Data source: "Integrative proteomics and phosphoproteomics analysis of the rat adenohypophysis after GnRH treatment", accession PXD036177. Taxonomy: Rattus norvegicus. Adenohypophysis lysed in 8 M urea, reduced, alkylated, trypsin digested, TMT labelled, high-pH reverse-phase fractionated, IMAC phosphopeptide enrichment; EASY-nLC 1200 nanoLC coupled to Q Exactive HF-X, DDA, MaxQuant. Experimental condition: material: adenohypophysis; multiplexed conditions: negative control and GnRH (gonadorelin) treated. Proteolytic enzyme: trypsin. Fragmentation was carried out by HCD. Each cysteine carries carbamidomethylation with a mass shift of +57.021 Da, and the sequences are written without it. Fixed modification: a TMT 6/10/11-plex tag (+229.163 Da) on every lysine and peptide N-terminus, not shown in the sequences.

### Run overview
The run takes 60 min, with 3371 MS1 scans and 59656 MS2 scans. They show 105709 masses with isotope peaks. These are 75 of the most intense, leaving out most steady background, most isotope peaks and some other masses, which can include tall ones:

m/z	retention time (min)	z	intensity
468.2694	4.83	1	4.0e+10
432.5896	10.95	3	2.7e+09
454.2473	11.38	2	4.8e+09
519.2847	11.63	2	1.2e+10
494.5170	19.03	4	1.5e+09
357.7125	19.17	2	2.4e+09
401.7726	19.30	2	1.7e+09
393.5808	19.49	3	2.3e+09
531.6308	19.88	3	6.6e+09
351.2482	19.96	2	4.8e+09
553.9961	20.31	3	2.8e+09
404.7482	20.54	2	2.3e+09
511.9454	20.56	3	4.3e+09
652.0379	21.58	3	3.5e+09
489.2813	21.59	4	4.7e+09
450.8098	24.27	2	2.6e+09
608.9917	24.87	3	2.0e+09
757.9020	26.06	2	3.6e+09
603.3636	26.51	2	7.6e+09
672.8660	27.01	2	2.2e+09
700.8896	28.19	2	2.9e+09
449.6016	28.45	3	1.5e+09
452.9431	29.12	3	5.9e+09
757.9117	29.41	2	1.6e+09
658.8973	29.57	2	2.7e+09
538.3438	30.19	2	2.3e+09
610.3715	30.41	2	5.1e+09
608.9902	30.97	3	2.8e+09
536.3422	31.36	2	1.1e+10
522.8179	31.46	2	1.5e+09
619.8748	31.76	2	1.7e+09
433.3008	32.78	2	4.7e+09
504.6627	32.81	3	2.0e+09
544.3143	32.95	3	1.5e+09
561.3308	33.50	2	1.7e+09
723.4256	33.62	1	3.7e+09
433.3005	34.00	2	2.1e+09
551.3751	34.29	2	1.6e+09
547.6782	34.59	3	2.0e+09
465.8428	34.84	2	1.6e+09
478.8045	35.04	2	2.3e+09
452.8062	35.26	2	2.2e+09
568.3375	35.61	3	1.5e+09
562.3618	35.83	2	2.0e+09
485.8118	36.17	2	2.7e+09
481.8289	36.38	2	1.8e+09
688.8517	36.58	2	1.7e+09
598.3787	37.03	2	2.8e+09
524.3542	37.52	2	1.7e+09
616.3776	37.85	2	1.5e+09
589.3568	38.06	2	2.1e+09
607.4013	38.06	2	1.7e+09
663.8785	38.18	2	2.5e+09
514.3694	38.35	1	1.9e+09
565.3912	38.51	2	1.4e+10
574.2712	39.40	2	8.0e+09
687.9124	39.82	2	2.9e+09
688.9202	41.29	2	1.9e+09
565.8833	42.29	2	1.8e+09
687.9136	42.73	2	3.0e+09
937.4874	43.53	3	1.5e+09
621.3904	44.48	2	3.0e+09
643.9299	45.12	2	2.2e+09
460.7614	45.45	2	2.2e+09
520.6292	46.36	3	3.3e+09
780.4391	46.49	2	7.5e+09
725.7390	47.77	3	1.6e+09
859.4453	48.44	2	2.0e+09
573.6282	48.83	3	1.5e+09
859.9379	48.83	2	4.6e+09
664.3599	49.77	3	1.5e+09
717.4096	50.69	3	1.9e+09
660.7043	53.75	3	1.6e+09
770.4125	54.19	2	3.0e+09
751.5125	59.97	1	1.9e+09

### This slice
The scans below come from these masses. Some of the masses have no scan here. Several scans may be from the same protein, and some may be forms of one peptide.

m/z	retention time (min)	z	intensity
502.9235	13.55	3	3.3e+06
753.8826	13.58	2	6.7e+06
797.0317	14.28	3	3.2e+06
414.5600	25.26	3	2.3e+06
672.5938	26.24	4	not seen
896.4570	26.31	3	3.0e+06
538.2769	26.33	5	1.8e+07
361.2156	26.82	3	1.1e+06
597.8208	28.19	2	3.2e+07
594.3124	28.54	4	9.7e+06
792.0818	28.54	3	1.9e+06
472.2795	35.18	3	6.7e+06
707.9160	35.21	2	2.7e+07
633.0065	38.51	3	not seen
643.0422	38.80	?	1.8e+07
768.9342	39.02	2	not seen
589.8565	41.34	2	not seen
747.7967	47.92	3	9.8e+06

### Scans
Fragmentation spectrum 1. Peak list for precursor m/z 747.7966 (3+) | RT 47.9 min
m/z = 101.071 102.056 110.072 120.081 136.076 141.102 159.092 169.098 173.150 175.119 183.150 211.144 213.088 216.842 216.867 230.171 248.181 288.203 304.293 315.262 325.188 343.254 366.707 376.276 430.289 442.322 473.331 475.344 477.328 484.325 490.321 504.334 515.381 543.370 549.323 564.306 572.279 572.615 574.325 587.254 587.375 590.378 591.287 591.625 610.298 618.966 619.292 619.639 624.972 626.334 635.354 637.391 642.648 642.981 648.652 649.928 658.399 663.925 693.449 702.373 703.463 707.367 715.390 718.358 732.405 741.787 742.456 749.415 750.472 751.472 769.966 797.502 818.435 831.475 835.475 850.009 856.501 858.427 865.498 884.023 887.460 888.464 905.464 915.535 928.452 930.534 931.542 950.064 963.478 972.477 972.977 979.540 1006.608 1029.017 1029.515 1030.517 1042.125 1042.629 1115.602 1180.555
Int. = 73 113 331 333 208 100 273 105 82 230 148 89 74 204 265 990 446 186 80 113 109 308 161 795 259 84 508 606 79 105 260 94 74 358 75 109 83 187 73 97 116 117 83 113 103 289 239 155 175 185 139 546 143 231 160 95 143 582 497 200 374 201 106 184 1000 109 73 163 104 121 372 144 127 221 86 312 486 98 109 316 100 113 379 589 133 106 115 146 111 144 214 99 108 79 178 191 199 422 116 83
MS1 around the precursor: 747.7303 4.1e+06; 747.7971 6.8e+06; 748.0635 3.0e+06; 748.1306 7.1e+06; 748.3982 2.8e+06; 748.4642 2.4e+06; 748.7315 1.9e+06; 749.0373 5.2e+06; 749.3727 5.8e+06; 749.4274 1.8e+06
Explained peaks:
376.276: y1
475.344: y2
590.378: y3
703.463: y4
915.535: y6
693.449: y8^2+
850.009: y11^2+
950.064: y13^2+
343.254: b1
430.289: b2
543.370: b3
856.501: b6
663.925: b8^2+
769.966: b10^2+
884.023: b12^2+
742.456: y9-17^2+
315.262: a1
515.381: a3
741.787: parent-18^3+
230.171: intact tag
First choice: LSLPTDLKPDLDVK, 0.99
Source protein: Syntaxin-binding protein 5 (Stxbp5, Q9WU70)

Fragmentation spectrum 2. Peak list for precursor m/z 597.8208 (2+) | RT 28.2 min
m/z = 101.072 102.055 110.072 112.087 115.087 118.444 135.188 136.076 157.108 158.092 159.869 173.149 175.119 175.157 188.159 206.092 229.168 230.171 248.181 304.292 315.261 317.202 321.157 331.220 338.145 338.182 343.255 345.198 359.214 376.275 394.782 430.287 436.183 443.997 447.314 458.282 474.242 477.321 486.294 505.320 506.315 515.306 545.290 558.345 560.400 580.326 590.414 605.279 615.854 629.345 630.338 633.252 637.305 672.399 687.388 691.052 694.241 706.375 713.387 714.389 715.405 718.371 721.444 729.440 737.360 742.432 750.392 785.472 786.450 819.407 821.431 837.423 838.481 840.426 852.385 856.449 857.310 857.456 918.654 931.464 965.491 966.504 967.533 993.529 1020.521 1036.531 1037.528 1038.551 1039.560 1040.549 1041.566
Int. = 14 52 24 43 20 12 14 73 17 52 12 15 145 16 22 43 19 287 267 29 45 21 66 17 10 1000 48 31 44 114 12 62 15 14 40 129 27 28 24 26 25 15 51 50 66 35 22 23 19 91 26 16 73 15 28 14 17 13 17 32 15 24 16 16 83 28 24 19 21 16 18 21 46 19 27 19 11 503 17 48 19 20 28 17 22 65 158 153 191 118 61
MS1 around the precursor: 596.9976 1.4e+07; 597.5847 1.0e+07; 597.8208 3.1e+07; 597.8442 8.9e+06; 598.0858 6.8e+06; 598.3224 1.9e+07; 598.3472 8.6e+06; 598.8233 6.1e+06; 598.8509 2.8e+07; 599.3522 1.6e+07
Explained peaks:
175.119: y1
338.182: y2
737.360: y6
852.385: y7
343.255: b1
458.282: b2
515.306: b3
629.345: b4
742.432: b5
857.456: b6
1020.521: b7
157.108: y1-18
158.092: y1-17
321.157: y2-17
436.183: y3-17
840.426: b6-17
315.261: a1
430.287: a2
112.087: imm. R-17
136.076: imm. Y
230.171: intact tag
First choice: IDGNLDYR, 0.99
Source protein: RNA polymerase-associated protein CTR9 homolog (Ctr9, G3V897)

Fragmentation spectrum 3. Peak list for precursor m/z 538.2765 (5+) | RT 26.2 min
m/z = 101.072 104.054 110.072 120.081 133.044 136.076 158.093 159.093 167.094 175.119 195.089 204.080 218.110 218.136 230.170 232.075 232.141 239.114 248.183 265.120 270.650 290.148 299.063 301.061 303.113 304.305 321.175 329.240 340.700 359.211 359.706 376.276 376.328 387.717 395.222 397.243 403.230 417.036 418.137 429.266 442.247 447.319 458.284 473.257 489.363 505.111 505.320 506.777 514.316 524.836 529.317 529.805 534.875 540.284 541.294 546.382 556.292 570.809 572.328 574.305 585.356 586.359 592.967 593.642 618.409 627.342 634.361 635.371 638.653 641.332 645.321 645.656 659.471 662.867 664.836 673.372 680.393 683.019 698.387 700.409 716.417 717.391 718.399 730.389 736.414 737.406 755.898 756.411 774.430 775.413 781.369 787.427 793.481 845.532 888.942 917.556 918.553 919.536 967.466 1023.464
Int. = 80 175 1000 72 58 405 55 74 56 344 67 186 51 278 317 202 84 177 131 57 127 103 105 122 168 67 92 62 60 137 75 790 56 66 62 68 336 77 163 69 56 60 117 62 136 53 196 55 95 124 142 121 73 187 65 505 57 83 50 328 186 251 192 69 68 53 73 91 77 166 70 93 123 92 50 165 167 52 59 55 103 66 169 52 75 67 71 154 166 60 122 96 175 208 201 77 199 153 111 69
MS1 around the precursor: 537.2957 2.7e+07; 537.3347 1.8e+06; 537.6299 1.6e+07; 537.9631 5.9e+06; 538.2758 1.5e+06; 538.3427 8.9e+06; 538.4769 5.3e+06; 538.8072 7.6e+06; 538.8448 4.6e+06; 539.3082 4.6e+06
Explained peaks:
175.119: y1
290.148: y2
403.230: y3
540.284: y4
270.650: y4^2+
641.332: y5
321.175: y5^2+
888.942: y15^2+
592.967: y15^3+
638.653: y16^3+
359.211: b1
473.257: b2
574.305: b3
673.372: b4
774.430: b5
967.466: b15^2+
645.321: b15^3+
683.019: b16^3+
158.093: y1-17
736.414: y6-18
737.406: y6-17
556.292: b3-18
756.411: b5-18
534.875: parent-17^5+
781.369: internal PERPWD
101.072: imm. Q
110.072: imm. H
159.093: imm. W
230.170: intact tag
645.656: b15^3+ M+1
First choice: ENTVTHPERPWDQGGITHLDR, 0.99
Source protein: Protein O-linked-mannose beta-1,4-N-acetylglucosaminyltransferase 2 (Pomgnt2, Q5NDF0)

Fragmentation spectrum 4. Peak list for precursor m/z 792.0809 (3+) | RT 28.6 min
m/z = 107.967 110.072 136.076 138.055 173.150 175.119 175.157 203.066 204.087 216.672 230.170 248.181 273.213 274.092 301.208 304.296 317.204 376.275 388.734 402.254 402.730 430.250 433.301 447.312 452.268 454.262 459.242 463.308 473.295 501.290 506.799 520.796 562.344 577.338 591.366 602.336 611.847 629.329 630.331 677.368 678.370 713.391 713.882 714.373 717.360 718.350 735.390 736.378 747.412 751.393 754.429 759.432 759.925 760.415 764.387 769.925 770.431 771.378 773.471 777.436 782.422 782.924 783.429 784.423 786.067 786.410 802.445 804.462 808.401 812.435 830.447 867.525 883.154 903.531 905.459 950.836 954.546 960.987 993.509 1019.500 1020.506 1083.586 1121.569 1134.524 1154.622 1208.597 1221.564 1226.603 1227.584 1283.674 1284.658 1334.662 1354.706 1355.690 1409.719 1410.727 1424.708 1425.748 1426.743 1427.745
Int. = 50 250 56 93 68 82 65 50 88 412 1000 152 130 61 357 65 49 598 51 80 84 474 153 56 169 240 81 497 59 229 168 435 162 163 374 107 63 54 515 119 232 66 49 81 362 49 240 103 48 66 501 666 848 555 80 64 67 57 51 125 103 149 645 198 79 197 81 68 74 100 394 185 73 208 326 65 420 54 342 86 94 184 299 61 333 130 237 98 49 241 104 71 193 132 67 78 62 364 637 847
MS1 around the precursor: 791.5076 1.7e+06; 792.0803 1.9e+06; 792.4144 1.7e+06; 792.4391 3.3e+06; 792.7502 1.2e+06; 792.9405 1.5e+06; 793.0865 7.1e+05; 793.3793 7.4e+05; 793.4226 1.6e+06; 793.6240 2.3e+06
Explained peaks:
376.275: y1
433.301: y2
562.344: y3
677.368: y4
808.401: y5
905.459: y6
1019.500: y7
1134.524: y8
1221.564: y9
1334.662: y10
960.987: y16^2+
317.204: b1
454.262: b2
804.462: b6
402.730: b6^2+
903.531: b7
452.268: b7^2+
520.796: b8^2+
577.338: b9^2+
678.370: b11^2+
735.390: b12^2+
1020.506: y17-18^2+
611.847: b10-18^2+
786.067: parent-18^3+
786.410: parent-17^3+
110.072: imm. H
230.170: intact tag
First choice: SHPGPVVHISDNPMDEGK, 0.99
Source protein: Syntaxin-binding protein 5 (Stxbp5, Q9WU70)

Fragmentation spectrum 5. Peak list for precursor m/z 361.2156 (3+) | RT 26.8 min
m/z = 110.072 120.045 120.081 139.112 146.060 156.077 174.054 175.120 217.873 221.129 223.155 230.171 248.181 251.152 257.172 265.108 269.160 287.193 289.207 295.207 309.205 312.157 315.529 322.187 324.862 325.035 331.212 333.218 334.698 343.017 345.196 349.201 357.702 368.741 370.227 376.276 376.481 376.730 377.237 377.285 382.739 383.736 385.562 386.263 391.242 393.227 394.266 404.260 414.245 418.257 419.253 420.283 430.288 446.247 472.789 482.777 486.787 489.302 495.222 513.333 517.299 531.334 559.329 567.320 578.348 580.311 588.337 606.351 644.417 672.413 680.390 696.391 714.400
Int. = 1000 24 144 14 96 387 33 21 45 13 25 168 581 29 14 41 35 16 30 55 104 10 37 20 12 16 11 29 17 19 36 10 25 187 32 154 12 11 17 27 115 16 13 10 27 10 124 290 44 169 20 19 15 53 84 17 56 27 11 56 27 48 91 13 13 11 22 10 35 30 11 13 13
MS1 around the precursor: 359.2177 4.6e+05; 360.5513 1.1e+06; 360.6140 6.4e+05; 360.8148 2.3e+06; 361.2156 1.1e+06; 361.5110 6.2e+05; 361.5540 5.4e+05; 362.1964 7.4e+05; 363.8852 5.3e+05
Explained peaks: none made
First choice: unknown

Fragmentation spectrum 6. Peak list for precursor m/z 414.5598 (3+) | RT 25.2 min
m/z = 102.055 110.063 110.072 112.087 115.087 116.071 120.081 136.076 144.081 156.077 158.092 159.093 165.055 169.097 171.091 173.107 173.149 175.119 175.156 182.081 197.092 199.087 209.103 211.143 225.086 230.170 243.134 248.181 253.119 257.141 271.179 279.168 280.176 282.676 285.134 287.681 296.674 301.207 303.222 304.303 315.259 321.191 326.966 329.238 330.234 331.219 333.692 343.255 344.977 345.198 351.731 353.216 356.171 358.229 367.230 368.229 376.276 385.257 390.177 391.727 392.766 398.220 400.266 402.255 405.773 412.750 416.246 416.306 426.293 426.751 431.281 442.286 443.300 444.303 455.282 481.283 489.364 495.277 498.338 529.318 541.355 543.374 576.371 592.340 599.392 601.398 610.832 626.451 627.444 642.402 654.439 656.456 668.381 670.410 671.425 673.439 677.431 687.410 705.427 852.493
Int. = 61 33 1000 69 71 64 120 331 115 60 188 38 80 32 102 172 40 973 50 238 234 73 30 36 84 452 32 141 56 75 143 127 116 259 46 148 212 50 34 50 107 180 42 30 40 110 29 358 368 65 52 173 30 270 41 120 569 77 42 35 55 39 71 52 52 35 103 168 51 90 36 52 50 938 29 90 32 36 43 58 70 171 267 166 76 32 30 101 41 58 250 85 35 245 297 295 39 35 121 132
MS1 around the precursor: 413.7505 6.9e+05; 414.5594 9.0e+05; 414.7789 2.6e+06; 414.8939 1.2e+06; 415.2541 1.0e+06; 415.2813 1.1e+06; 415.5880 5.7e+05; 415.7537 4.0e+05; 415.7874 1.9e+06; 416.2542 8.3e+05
Explained peaks:
182.081: y1
253.119: y2
390.177: y3
358.229: b1
455.282: b2
592.340: b3
296.674: b3^2+
705.427: b4
353.216: b4^2+
852.493: b5
426.751: b5^2+
495.277: b6^2+
687.410: b4-18
330.234: a1
677.431: a4
356.171: internal FHA
398.220: internal HLF
110.072: imm. H
120.081: imm. F
136.076: imm. Y
230.170: intact tag
First choice: QPHLFHAY, 0.85
Source protein: BAG family molecular chaperone regulator 3 (Bag3, Q156J1)

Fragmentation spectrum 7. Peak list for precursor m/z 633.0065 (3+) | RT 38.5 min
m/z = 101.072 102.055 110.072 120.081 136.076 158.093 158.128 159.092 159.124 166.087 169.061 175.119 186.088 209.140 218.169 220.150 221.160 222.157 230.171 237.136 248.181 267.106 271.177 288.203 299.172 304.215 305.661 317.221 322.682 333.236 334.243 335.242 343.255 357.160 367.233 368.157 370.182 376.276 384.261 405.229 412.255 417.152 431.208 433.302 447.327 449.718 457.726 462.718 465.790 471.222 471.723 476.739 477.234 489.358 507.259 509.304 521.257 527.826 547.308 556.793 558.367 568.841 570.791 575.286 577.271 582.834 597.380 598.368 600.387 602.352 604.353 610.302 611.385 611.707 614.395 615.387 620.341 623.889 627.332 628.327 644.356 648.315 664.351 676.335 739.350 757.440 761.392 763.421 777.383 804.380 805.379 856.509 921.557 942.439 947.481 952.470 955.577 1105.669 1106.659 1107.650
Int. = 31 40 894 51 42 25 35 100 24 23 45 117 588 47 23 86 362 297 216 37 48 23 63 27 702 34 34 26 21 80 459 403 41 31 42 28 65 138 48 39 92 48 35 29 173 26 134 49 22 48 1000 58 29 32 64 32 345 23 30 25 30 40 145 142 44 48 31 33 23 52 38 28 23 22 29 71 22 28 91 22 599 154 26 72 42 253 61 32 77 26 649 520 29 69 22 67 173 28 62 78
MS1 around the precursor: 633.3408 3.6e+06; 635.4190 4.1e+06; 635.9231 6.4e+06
Explained peaks:
175.119: y1
288.203: y2
547.308: y4
644.356: y5
322.682: y5^2+
757.440: y6
856.509: y7
955.577: y8
575.286: b3
676.335: b4
805.379: b5
942.439: b6
471.723: b6^2+
521.257: b7^2+
570.791: b8^2+
627.332: b9^2+
158.093: y1-17
271.177: y2-17
431.208: y3-17
462.718: b6-18^2+
777.383: a5
209.140: internal HV-28
237.136: internal HV
357.160: internal PVC
368.157: internal TEH
102.055: imm. E
110.072: imm. H
230.171: intact tag
First choice: TEDTEHVVIPVCLR, 0.99
Source protein: Ubiquitin carboxyl-terminal hydrolase 15 (Usp15, Q9R085)

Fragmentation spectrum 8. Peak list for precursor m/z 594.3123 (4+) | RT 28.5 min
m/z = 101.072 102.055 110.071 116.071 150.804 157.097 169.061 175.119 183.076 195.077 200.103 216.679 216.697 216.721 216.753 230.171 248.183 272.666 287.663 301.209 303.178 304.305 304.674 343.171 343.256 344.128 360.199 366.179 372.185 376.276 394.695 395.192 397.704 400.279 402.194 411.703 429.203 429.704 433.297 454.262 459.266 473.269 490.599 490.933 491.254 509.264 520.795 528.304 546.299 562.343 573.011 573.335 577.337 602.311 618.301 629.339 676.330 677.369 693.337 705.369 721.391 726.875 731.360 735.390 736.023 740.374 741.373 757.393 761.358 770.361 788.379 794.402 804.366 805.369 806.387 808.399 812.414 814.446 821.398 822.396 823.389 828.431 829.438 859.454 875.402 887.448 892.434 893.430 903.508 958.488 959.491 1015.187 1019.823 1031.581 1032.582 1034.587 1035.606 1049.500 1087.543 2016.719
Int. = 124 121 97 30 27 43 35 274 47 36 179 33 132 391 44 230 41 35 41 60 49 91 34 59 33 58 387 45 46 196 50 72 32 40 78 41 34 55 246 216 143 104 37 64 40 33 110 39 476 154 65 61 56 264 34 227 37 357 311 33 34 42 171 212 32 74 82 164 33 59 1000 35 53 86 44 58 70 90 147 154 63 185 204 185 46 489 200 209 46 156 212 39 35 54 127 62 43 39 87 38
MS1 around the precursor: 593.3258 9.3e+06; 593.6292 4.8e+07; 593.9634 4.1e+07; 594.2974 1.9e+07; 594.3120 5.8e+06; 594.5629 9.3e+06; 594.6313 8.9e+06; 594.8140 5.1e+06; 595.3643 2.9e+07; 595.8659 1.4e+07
The same neutral mass as scan 4, in a different charge state and at about the same time. Shared peaks include that scan's b8^2+, b9^2+, b12^2+, y1, y2, y3, y4 and y5.
Explained peaks:
376.276: y1
433.297: y2
562.343: y3
677.369: y4
808.399: y5
454.262: b2
304.674: b4^2+
520.795: b8^2+
577.337: b9^2+
735.390: b12^2+
490.599: b12^3+
272.666: y3-18^2+
887.448: y6-18
726.875: b12-17^2+
344.128: internal PMD
102.055: imm. E
110.071: imm. H
230.171: intact tag
490.933: b12^3+ M+1
First choice: SHPGPVVHISDNPMDEGK, 0.99
Source protein: Syntaxin-binding protein 5 (Stxbp5, Q9WU70)

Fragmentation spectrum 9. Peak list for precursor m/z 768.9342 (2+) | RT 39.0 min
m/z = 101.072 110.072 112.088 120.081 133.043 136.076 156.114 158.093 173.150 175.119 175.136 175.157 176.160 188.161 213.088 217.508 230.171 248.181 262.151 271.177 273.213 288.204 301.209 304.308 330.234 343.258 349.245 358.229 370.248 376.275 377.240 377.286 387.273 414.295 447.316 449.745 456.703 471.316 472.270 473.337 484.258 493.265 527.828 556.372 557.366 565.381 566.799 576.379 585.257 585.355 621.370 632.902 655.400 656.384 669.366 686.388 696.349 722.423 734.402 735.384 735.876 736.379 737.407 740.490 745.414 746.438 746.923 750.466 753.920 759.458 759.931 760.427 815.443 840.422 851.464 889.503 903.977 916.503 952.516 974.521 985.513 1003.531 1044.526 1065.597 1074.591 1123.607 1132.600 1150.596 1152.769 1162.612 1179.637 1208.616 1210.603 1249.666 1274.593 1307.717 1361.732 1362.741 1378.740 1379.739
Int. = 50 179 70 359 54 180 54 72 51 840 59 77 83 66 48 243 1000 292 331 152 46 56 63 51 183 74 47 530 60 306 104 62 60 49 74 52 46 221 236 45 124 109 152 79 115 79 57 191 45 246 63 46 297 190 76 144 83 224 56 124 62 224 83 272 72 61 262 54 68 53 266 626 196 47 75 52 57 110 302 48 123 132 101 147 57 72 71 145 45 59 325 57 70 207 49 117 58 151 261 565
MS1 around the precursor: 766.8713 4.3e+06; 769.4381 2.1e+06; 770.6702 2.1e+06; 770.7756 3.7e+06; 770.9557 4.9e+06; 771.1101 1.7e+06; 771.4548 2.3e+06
Explained peaks:
175.119: y1
288.204: y2
387.273: y3
621.370: y5
722.423: y6
851.464: y7
952.516: y8
1065.597: y9
1179.637: y10
358.229: b1
472.270: b2
585.355: b3
815.443: b5
916.503: b6
1003.531: b7
1150.596: b8
1249.666: b9
1362.741: b10
158.093: y1-17
271.177: y2-17
370.248: y3-17
1162.612: y10-17
985.513: b7-18
1132.600: b8-18
330.234: a1
557.366: a3
759.931: parent-18^2+
760.427: parent-17^2+
101.072: imm. Q
112.088: imm. R-17
120.081: imm. F
230.171: intact tag
First choice: QNITETSFVLR, 0.99
Source protein: Syntaxin-binding protein 5 (Stxbp5, Q9WU70)

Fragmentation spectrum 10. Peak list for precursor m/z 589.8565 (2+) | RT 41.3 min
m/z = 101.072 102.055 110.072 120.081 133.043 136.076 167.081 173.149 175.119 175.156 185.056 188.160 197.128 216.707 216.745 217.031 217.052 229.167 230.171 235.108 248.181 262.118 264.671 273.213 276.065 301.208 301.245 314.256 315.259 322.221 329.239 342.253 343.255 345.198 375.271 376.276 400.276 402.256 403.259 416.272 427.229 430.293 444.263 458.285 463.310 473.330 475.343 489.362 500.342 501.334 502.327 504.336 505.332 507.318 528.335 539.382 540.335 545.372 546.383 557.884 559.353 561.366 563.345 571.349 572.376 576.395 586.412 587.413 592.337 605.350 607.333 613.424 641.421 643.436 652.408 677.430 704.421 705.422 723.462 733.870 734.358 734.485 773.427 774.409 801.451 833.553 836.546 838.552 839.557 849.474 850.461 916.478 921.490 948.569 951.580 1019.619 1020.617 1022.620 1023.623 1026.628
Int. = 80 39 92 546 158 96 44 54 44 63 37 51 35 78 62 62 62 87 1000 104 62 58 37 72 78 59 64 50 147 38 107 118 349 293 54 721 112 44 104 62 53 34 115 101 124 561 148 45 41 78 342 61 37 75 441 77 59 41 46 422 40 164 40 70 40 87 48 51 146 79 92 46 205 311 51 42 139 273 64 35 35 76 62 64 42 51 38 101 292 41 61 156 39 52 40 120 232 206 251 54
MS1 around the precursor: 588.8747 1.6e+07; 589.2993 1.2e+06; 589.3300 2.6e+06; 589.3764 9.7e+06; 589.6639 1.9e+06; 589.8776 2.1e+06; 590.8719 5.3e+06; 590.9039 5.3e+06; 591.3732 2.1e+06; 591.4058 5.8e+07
Explained peaks: none made
First choice: unknown

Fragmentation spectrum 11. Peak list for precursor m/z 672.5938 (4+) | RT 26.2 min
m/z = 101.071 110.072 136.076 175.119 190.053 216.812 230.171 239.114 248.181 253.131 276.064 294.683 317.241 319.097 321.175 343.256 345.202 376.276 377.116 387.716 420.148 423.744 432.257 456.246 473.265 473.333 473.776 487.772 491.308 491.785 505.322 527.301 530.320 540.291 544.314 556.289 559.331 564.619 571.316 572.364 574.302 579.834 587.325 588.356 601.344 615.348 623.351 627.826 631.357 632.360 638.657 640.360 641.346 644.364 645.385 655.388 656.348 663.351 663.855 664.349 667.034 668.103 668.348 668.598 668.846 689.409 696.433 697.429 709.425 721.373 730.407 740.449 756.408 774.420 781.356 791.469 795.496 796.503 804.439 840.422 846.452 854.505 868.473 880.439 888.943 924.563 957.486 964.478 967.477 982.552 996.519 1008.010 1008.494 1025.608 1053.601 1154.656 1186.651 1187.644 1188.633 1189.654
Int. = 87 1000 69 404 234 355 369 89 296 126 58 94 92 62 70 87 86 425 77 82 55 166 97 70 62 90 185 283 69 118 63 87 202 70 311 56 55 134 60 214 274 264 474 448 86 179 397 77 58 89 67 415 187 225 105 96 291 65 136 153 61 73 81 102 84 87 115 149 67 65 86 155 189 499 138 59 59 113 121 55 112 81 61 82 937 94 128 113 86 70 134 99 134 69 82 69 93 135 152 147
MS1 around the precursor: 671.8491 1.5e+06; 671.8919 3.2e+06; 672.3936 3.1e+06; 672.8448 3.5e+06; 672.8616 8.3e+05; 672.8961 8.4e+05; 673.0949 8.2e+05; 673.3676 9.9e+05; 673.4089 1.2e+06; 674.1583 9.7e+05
The same neutral mass as scan 3, at another charge and at about the same time. Shared peaks include that scan's b5, b15^2+, y1, y4, y5, y5^2+, y15^2+ and y16^3+.
Explained peaks:
175.119: y1
540.291: y4
641.346: y5
321.175: y5^2+
868.473: y8
996.519: y9
840.422: y14^2+
888.943: y15^2+
957.486: y16^2+
638.657: y16^3+
1008.010: y17^2+
473.265: b2
574.302: b3
774.420: b5
456.246: b6^2+
564.619: b12^3+
967.477: b15^2+
880.439: y15-17^2+
556.289: b3-18
656.348: b4-17
756.408: b5-18
668.103: parent-18^4+
668.348: parent-17^4+
101.071: imm. Q
110.072: imm. H
230.171: intact tag
668.598: parent-17^4+ M+1
668.846: parent-17^4+ M+2
First choice: ENTVTHPERPWDQGGITHLDR, 0.99
Source protein: Protein O-linked-mannose beta-1,4-N-acetylglucosaminyltransferase 2 (Pomgnt2, Q5NDF0)

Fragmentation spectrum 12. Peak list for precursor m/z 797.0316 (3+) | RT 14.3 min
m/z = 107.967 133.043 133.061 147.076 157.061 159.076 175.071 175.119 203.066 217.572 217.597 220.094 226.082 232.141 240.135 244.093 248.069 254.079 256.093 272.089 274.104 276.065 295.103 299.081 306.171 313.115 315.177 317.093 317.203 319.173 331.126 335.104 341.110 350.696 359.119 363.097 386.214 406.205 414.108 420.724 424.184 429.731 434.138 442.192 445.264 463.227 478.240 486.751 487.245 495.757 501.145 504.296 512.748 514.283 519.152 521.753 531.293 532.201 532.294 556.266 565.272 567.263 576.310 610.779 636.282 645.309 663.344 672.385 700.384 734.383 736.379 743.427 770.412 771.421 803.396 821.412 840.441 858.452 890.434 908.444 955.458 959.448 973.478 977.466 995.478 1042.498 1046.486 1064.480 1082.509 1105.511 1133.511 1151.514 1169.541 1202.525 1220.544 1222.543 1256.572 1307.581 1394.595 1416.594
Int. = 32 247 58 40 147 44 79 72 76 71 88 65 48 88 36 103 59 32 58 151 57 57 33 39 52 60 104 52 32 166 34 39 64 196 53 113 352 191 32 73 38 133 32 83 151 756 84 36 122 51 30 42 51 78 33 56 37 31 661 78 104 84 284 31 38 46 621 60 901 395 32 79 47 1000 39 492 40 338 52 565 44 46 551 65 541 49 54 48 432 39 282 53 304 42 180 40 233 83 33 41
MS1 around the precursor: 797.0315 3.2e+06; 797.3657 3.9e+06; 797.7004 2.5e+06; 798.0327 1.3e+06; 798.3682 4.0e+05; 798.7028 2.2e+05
Explained peaks:
175.119: y1
232.141: y2
319.173: y3
406.205: y4
463.227: y5
576.310: y6
663.344: y7
734.383: y8
821.412: y9
908.444: y10
995.478: y11
1082.509: y12
1169.541: y13
1256.572: y14
1416.594: y15
317.203: b1
445.264: b2
532.294: b3
700.384: b5
771.421: b6
858.452: b7
973.478: b8
1133.511: b9
1220.544: b10
1307.581: b11
803.396: y9-18
890.434: y10-18
977.466: y11-18
514.283: b3-18
840.441: b7-18
1202.525: b10-18
504.296: a3
672.385: a5
743.427: a6
1105.511: a9
147.076: internal SS-28
157.061: internal SS-18
159.076: internal AS
175.071: internal SS
203.066: internal SD
240.135: internal PAA
248.069: internal CS
256.093: internal ASD-18
274.104: internal ASD
276.065: internal DC
317.093: internal CSS-18
335.104: internal CSS
363.097: internal SDC
434.138: internal ASDC
442.192: internal PAASD
133.043: imm. C(cam)
First choice: SQSPAASDCSSSSSSASLGSSGR, 0.99
Source protein: BAG family molecular chaperone regulator 3 (Bag3, Q156J1)

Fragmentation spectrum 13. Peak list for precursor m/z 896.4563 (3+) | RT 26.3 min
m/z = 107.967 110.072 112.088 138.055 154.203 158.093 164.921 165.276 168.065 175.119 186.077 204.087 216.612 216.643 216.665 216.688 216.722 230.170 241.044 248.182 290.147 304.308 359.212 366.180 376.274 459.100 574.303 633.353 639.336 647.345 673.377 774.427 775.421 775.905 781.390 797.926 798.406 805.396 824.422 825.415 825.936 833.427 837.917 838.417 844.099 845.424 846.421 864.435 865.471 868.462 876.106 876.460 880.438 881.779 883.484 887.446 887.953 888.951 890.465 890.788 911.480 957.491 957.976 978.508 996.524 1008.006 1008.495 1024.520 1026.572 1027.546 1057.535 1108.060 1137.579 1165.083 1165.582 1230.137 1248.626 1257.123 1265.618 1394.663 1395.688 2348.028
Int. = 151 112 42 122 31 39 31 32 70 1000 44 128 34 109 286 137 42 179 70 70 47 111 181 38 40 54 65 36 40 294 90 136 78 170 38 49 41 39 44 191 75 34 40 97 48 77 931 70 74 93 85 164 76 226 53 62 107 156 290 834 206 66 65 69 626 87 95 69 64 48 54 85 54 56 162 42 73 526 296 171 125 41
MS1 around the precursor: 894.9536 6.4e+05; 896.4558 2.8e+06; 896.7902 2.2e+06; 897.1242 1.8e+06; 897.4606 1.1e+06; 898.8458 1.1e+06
Same neutral mass as scan 3, at another charge and at about the same time. The peaks in common include that scan's b1, b3, b4, b5, y1, y2 and y15^2+.
Explained peaks:
175.119: y1
290.147: y2
868.462: y8
996.524: y9
1394.663: y12
775.905: y13^2+
888.951: y15^2+
1008.006: y17^2+
1057.535: y18^2+
1108.060: y19^2+
1165.083: y20^2+
359.212: b1
574.303: b3
673.377: b4
774.427: b5
911.480: b6
1137.579: b8
647.345: b9^2+
846.421: b12^2+
1257.123: b20^2+
158.093: y1-17
978.508: y9-18
880.438: y15-17^2+
837.917: b12-17^2+
1248.626: b20-17^2+
883.484: a6
890.465: parent-18^3+
890.788: parent-17^3+
366.180: internal HLD
110.072: imm. H
112.088: imm. R-17
230.170: intact tag
First choice: ENTVTHPERPWDQGGITHLDR, 0.99
Source protein: Protein O-linked-mannose beta-1,4-N-acetylglucosaminyltransferase 2 (Pomgnt2, Q5NDF0)

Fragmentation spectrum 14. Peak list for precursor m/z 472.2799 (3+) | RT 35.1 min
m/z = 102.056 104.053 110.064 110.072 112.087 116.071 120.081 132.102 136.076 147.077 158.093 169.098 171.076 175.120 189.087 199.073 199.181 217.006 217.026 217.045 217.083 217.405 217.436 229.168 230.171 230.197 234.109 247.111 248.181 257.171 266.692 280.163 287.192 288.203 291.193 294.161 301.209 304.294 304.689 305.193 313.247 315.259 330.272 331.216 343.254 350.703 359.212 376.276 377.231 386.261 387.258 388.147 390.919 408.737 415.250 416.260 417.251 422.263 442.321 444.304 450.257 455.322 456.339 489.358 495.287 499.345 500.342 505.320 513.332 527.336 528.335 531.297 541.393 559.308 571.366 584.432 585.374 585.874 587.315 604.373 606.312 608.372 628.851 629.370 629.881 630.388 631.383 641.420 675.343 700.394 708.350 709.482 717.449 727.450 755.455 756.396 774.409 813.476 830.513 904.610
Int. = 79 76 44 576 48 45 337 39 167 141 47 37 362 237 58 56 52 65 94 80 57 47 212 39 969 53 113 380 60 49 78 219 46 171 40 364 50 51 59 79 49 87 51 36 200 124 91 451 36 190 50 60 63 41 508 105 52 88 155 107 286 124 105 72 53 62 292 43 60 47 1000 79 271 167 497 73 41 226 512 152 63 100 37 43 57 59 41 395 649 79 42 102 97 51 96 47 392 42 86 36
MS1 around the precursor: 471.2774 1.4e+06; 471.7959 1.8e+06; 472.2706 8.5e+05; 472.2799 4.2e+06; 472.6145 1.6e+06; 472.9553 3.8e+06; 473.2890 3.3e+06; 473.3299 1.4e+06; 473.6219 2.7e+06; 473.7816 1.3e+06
Explained peaks:
175.120: y1
288.203: y2
417.251: y3
531.297: y4
675.343: y6
774.409: y7
301.209: b1
415.250: b2
528.335: b3
641.420: b4
158.093: y1-17
756.396: y7-18
387.258: a2
500.342: a3
388.147: internal SGNE
102.056: imm. E
112.087: imm. R-17
230.171: intact tag
First choice: ANILVSGNEIR, 0.99
Source protein: Protein O-linked-mannose beta-1,4-N-acetylglucosaminyltransferase 2 (Pomgnt2, Q5NDF0)

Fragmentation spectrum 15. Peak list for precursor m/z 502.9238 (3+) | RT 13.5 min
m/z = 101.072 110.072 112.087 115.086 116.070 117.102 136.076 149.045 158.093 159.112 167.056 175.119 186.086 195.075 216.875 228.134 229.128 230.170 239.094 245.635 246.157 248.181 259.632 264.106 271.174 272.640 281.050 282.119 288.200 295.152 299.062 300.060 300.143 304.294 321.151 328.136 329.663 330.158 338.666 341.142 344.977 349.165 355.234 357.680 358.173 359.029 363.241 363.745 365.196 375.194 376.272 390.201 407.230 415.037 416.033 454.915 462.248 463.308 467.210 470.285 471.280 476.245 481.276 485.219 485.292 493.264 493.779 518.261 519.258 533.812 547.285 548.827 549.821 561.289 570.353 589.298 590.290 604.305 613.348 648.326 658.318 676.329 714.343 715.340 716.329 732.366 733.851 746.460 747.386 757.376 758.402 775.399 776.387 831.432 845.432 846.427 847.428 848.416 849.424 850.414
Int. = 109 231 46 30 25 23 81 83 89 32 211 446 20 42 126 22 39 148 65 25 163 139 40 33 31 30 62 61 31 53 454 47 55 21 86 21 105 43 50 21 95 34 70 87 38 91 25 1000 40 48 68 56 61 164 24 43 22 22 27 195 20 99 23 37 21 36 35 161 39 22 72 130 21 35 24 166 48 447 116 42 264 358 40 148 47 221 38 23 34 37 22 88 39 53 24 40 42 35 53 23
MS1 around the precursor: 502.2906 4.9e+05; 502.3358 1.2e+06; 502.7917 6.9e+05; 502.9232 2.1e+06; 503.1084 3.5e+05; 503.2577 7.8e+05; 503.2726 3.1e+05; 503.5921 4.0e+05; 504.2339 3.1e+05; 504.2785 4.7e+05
Explained peaks:
175.119: y1
246.157: y2
476.245: y4
547.285: y5
604.305: y6
732.366: y7
831.432: y8
390.201: b1
518.261: b2
589.298: b3
676.329: b4
775.399: b5
158.093: y1-17
229.128: y2-17
358.173: y3-17
715.340: y7-17
357.680: y7-18^2+
658.318: b4-18
101.072: imm. Q
112.087: imm. R-17
230.170: intact tag
First choice: CQASVQGATEAR, 0.99
Source protein: Protein O-linked-mannose beta-1,4-N-acetylglucosaminyltransferase 2 (Pomgnt2, Q5NDF0)

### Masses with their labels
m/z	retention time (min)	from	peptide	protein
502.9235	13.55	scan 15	CQASVQGATEAR	Pomgnt2
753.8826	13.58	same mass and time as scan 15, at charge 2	CQASVQGATEAR	Pomgnt2
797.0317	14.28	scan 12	SQSPAASDCSSSSSSASLGSSGR	Bag3
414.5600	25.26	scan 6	QPHLFHAY	Bag3
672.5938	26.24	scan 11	ENTVTHPERPWDQGGITHLDR	Pomgnt2
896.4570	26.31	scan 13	ENTVTHPERPWDQGGITHLDR	Pomgnt2
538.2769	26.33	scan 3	ENTVTHPERPWDQGGITHLDR	Pomgnt2
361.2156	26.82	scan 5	unknown	-
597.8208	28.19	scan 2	IDGNLDYR	Ctr9
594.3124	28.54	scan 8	SHPGPVVHISDNPMDEGK	Stxbp5
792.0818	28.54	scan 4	SHPGPVVHISDNPMDEGK	Stxbp5
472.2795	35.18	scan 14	ANILVSGNEIR	Pomgnt2
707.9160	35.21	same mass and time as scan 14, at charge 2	ANILVSGNEIR	Pomgnt2
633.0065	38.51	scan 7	TEDTEHVVIPVCLR	Usp15
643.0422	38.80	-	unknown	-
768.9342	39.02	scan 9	QNITETSFVLR	Stxbp5
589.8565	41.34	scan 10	unknown	-
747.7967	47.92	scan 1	LSLPTDLKPDLDVK	Stxbp5

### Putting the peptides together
- Scans 1, 4, 8 and 9: 3 peptides of Syntaxin-binding protein 5 (Stxbp5, Q9WU70). These scans cover residues 194-211, 759-772 and 938-948 of its 1152 residues.
- Scans 3, 11, 13, 14 and 15: 3 peptides of Protein O-linked-mannose beta-1,4-N-acetylglucosaminyltransferase 2 (Pomgnt2, Q5NDF0). These scans cover residues 255-265, 399-419 and 490-501 of its 580 residues.
- Scans 6 and 12: 2 peptides of BAG family molecular chaperone regulator 3 (Bag3, Q156J1). These scans cover residues 109-116 and 174-196 of its 574 residues.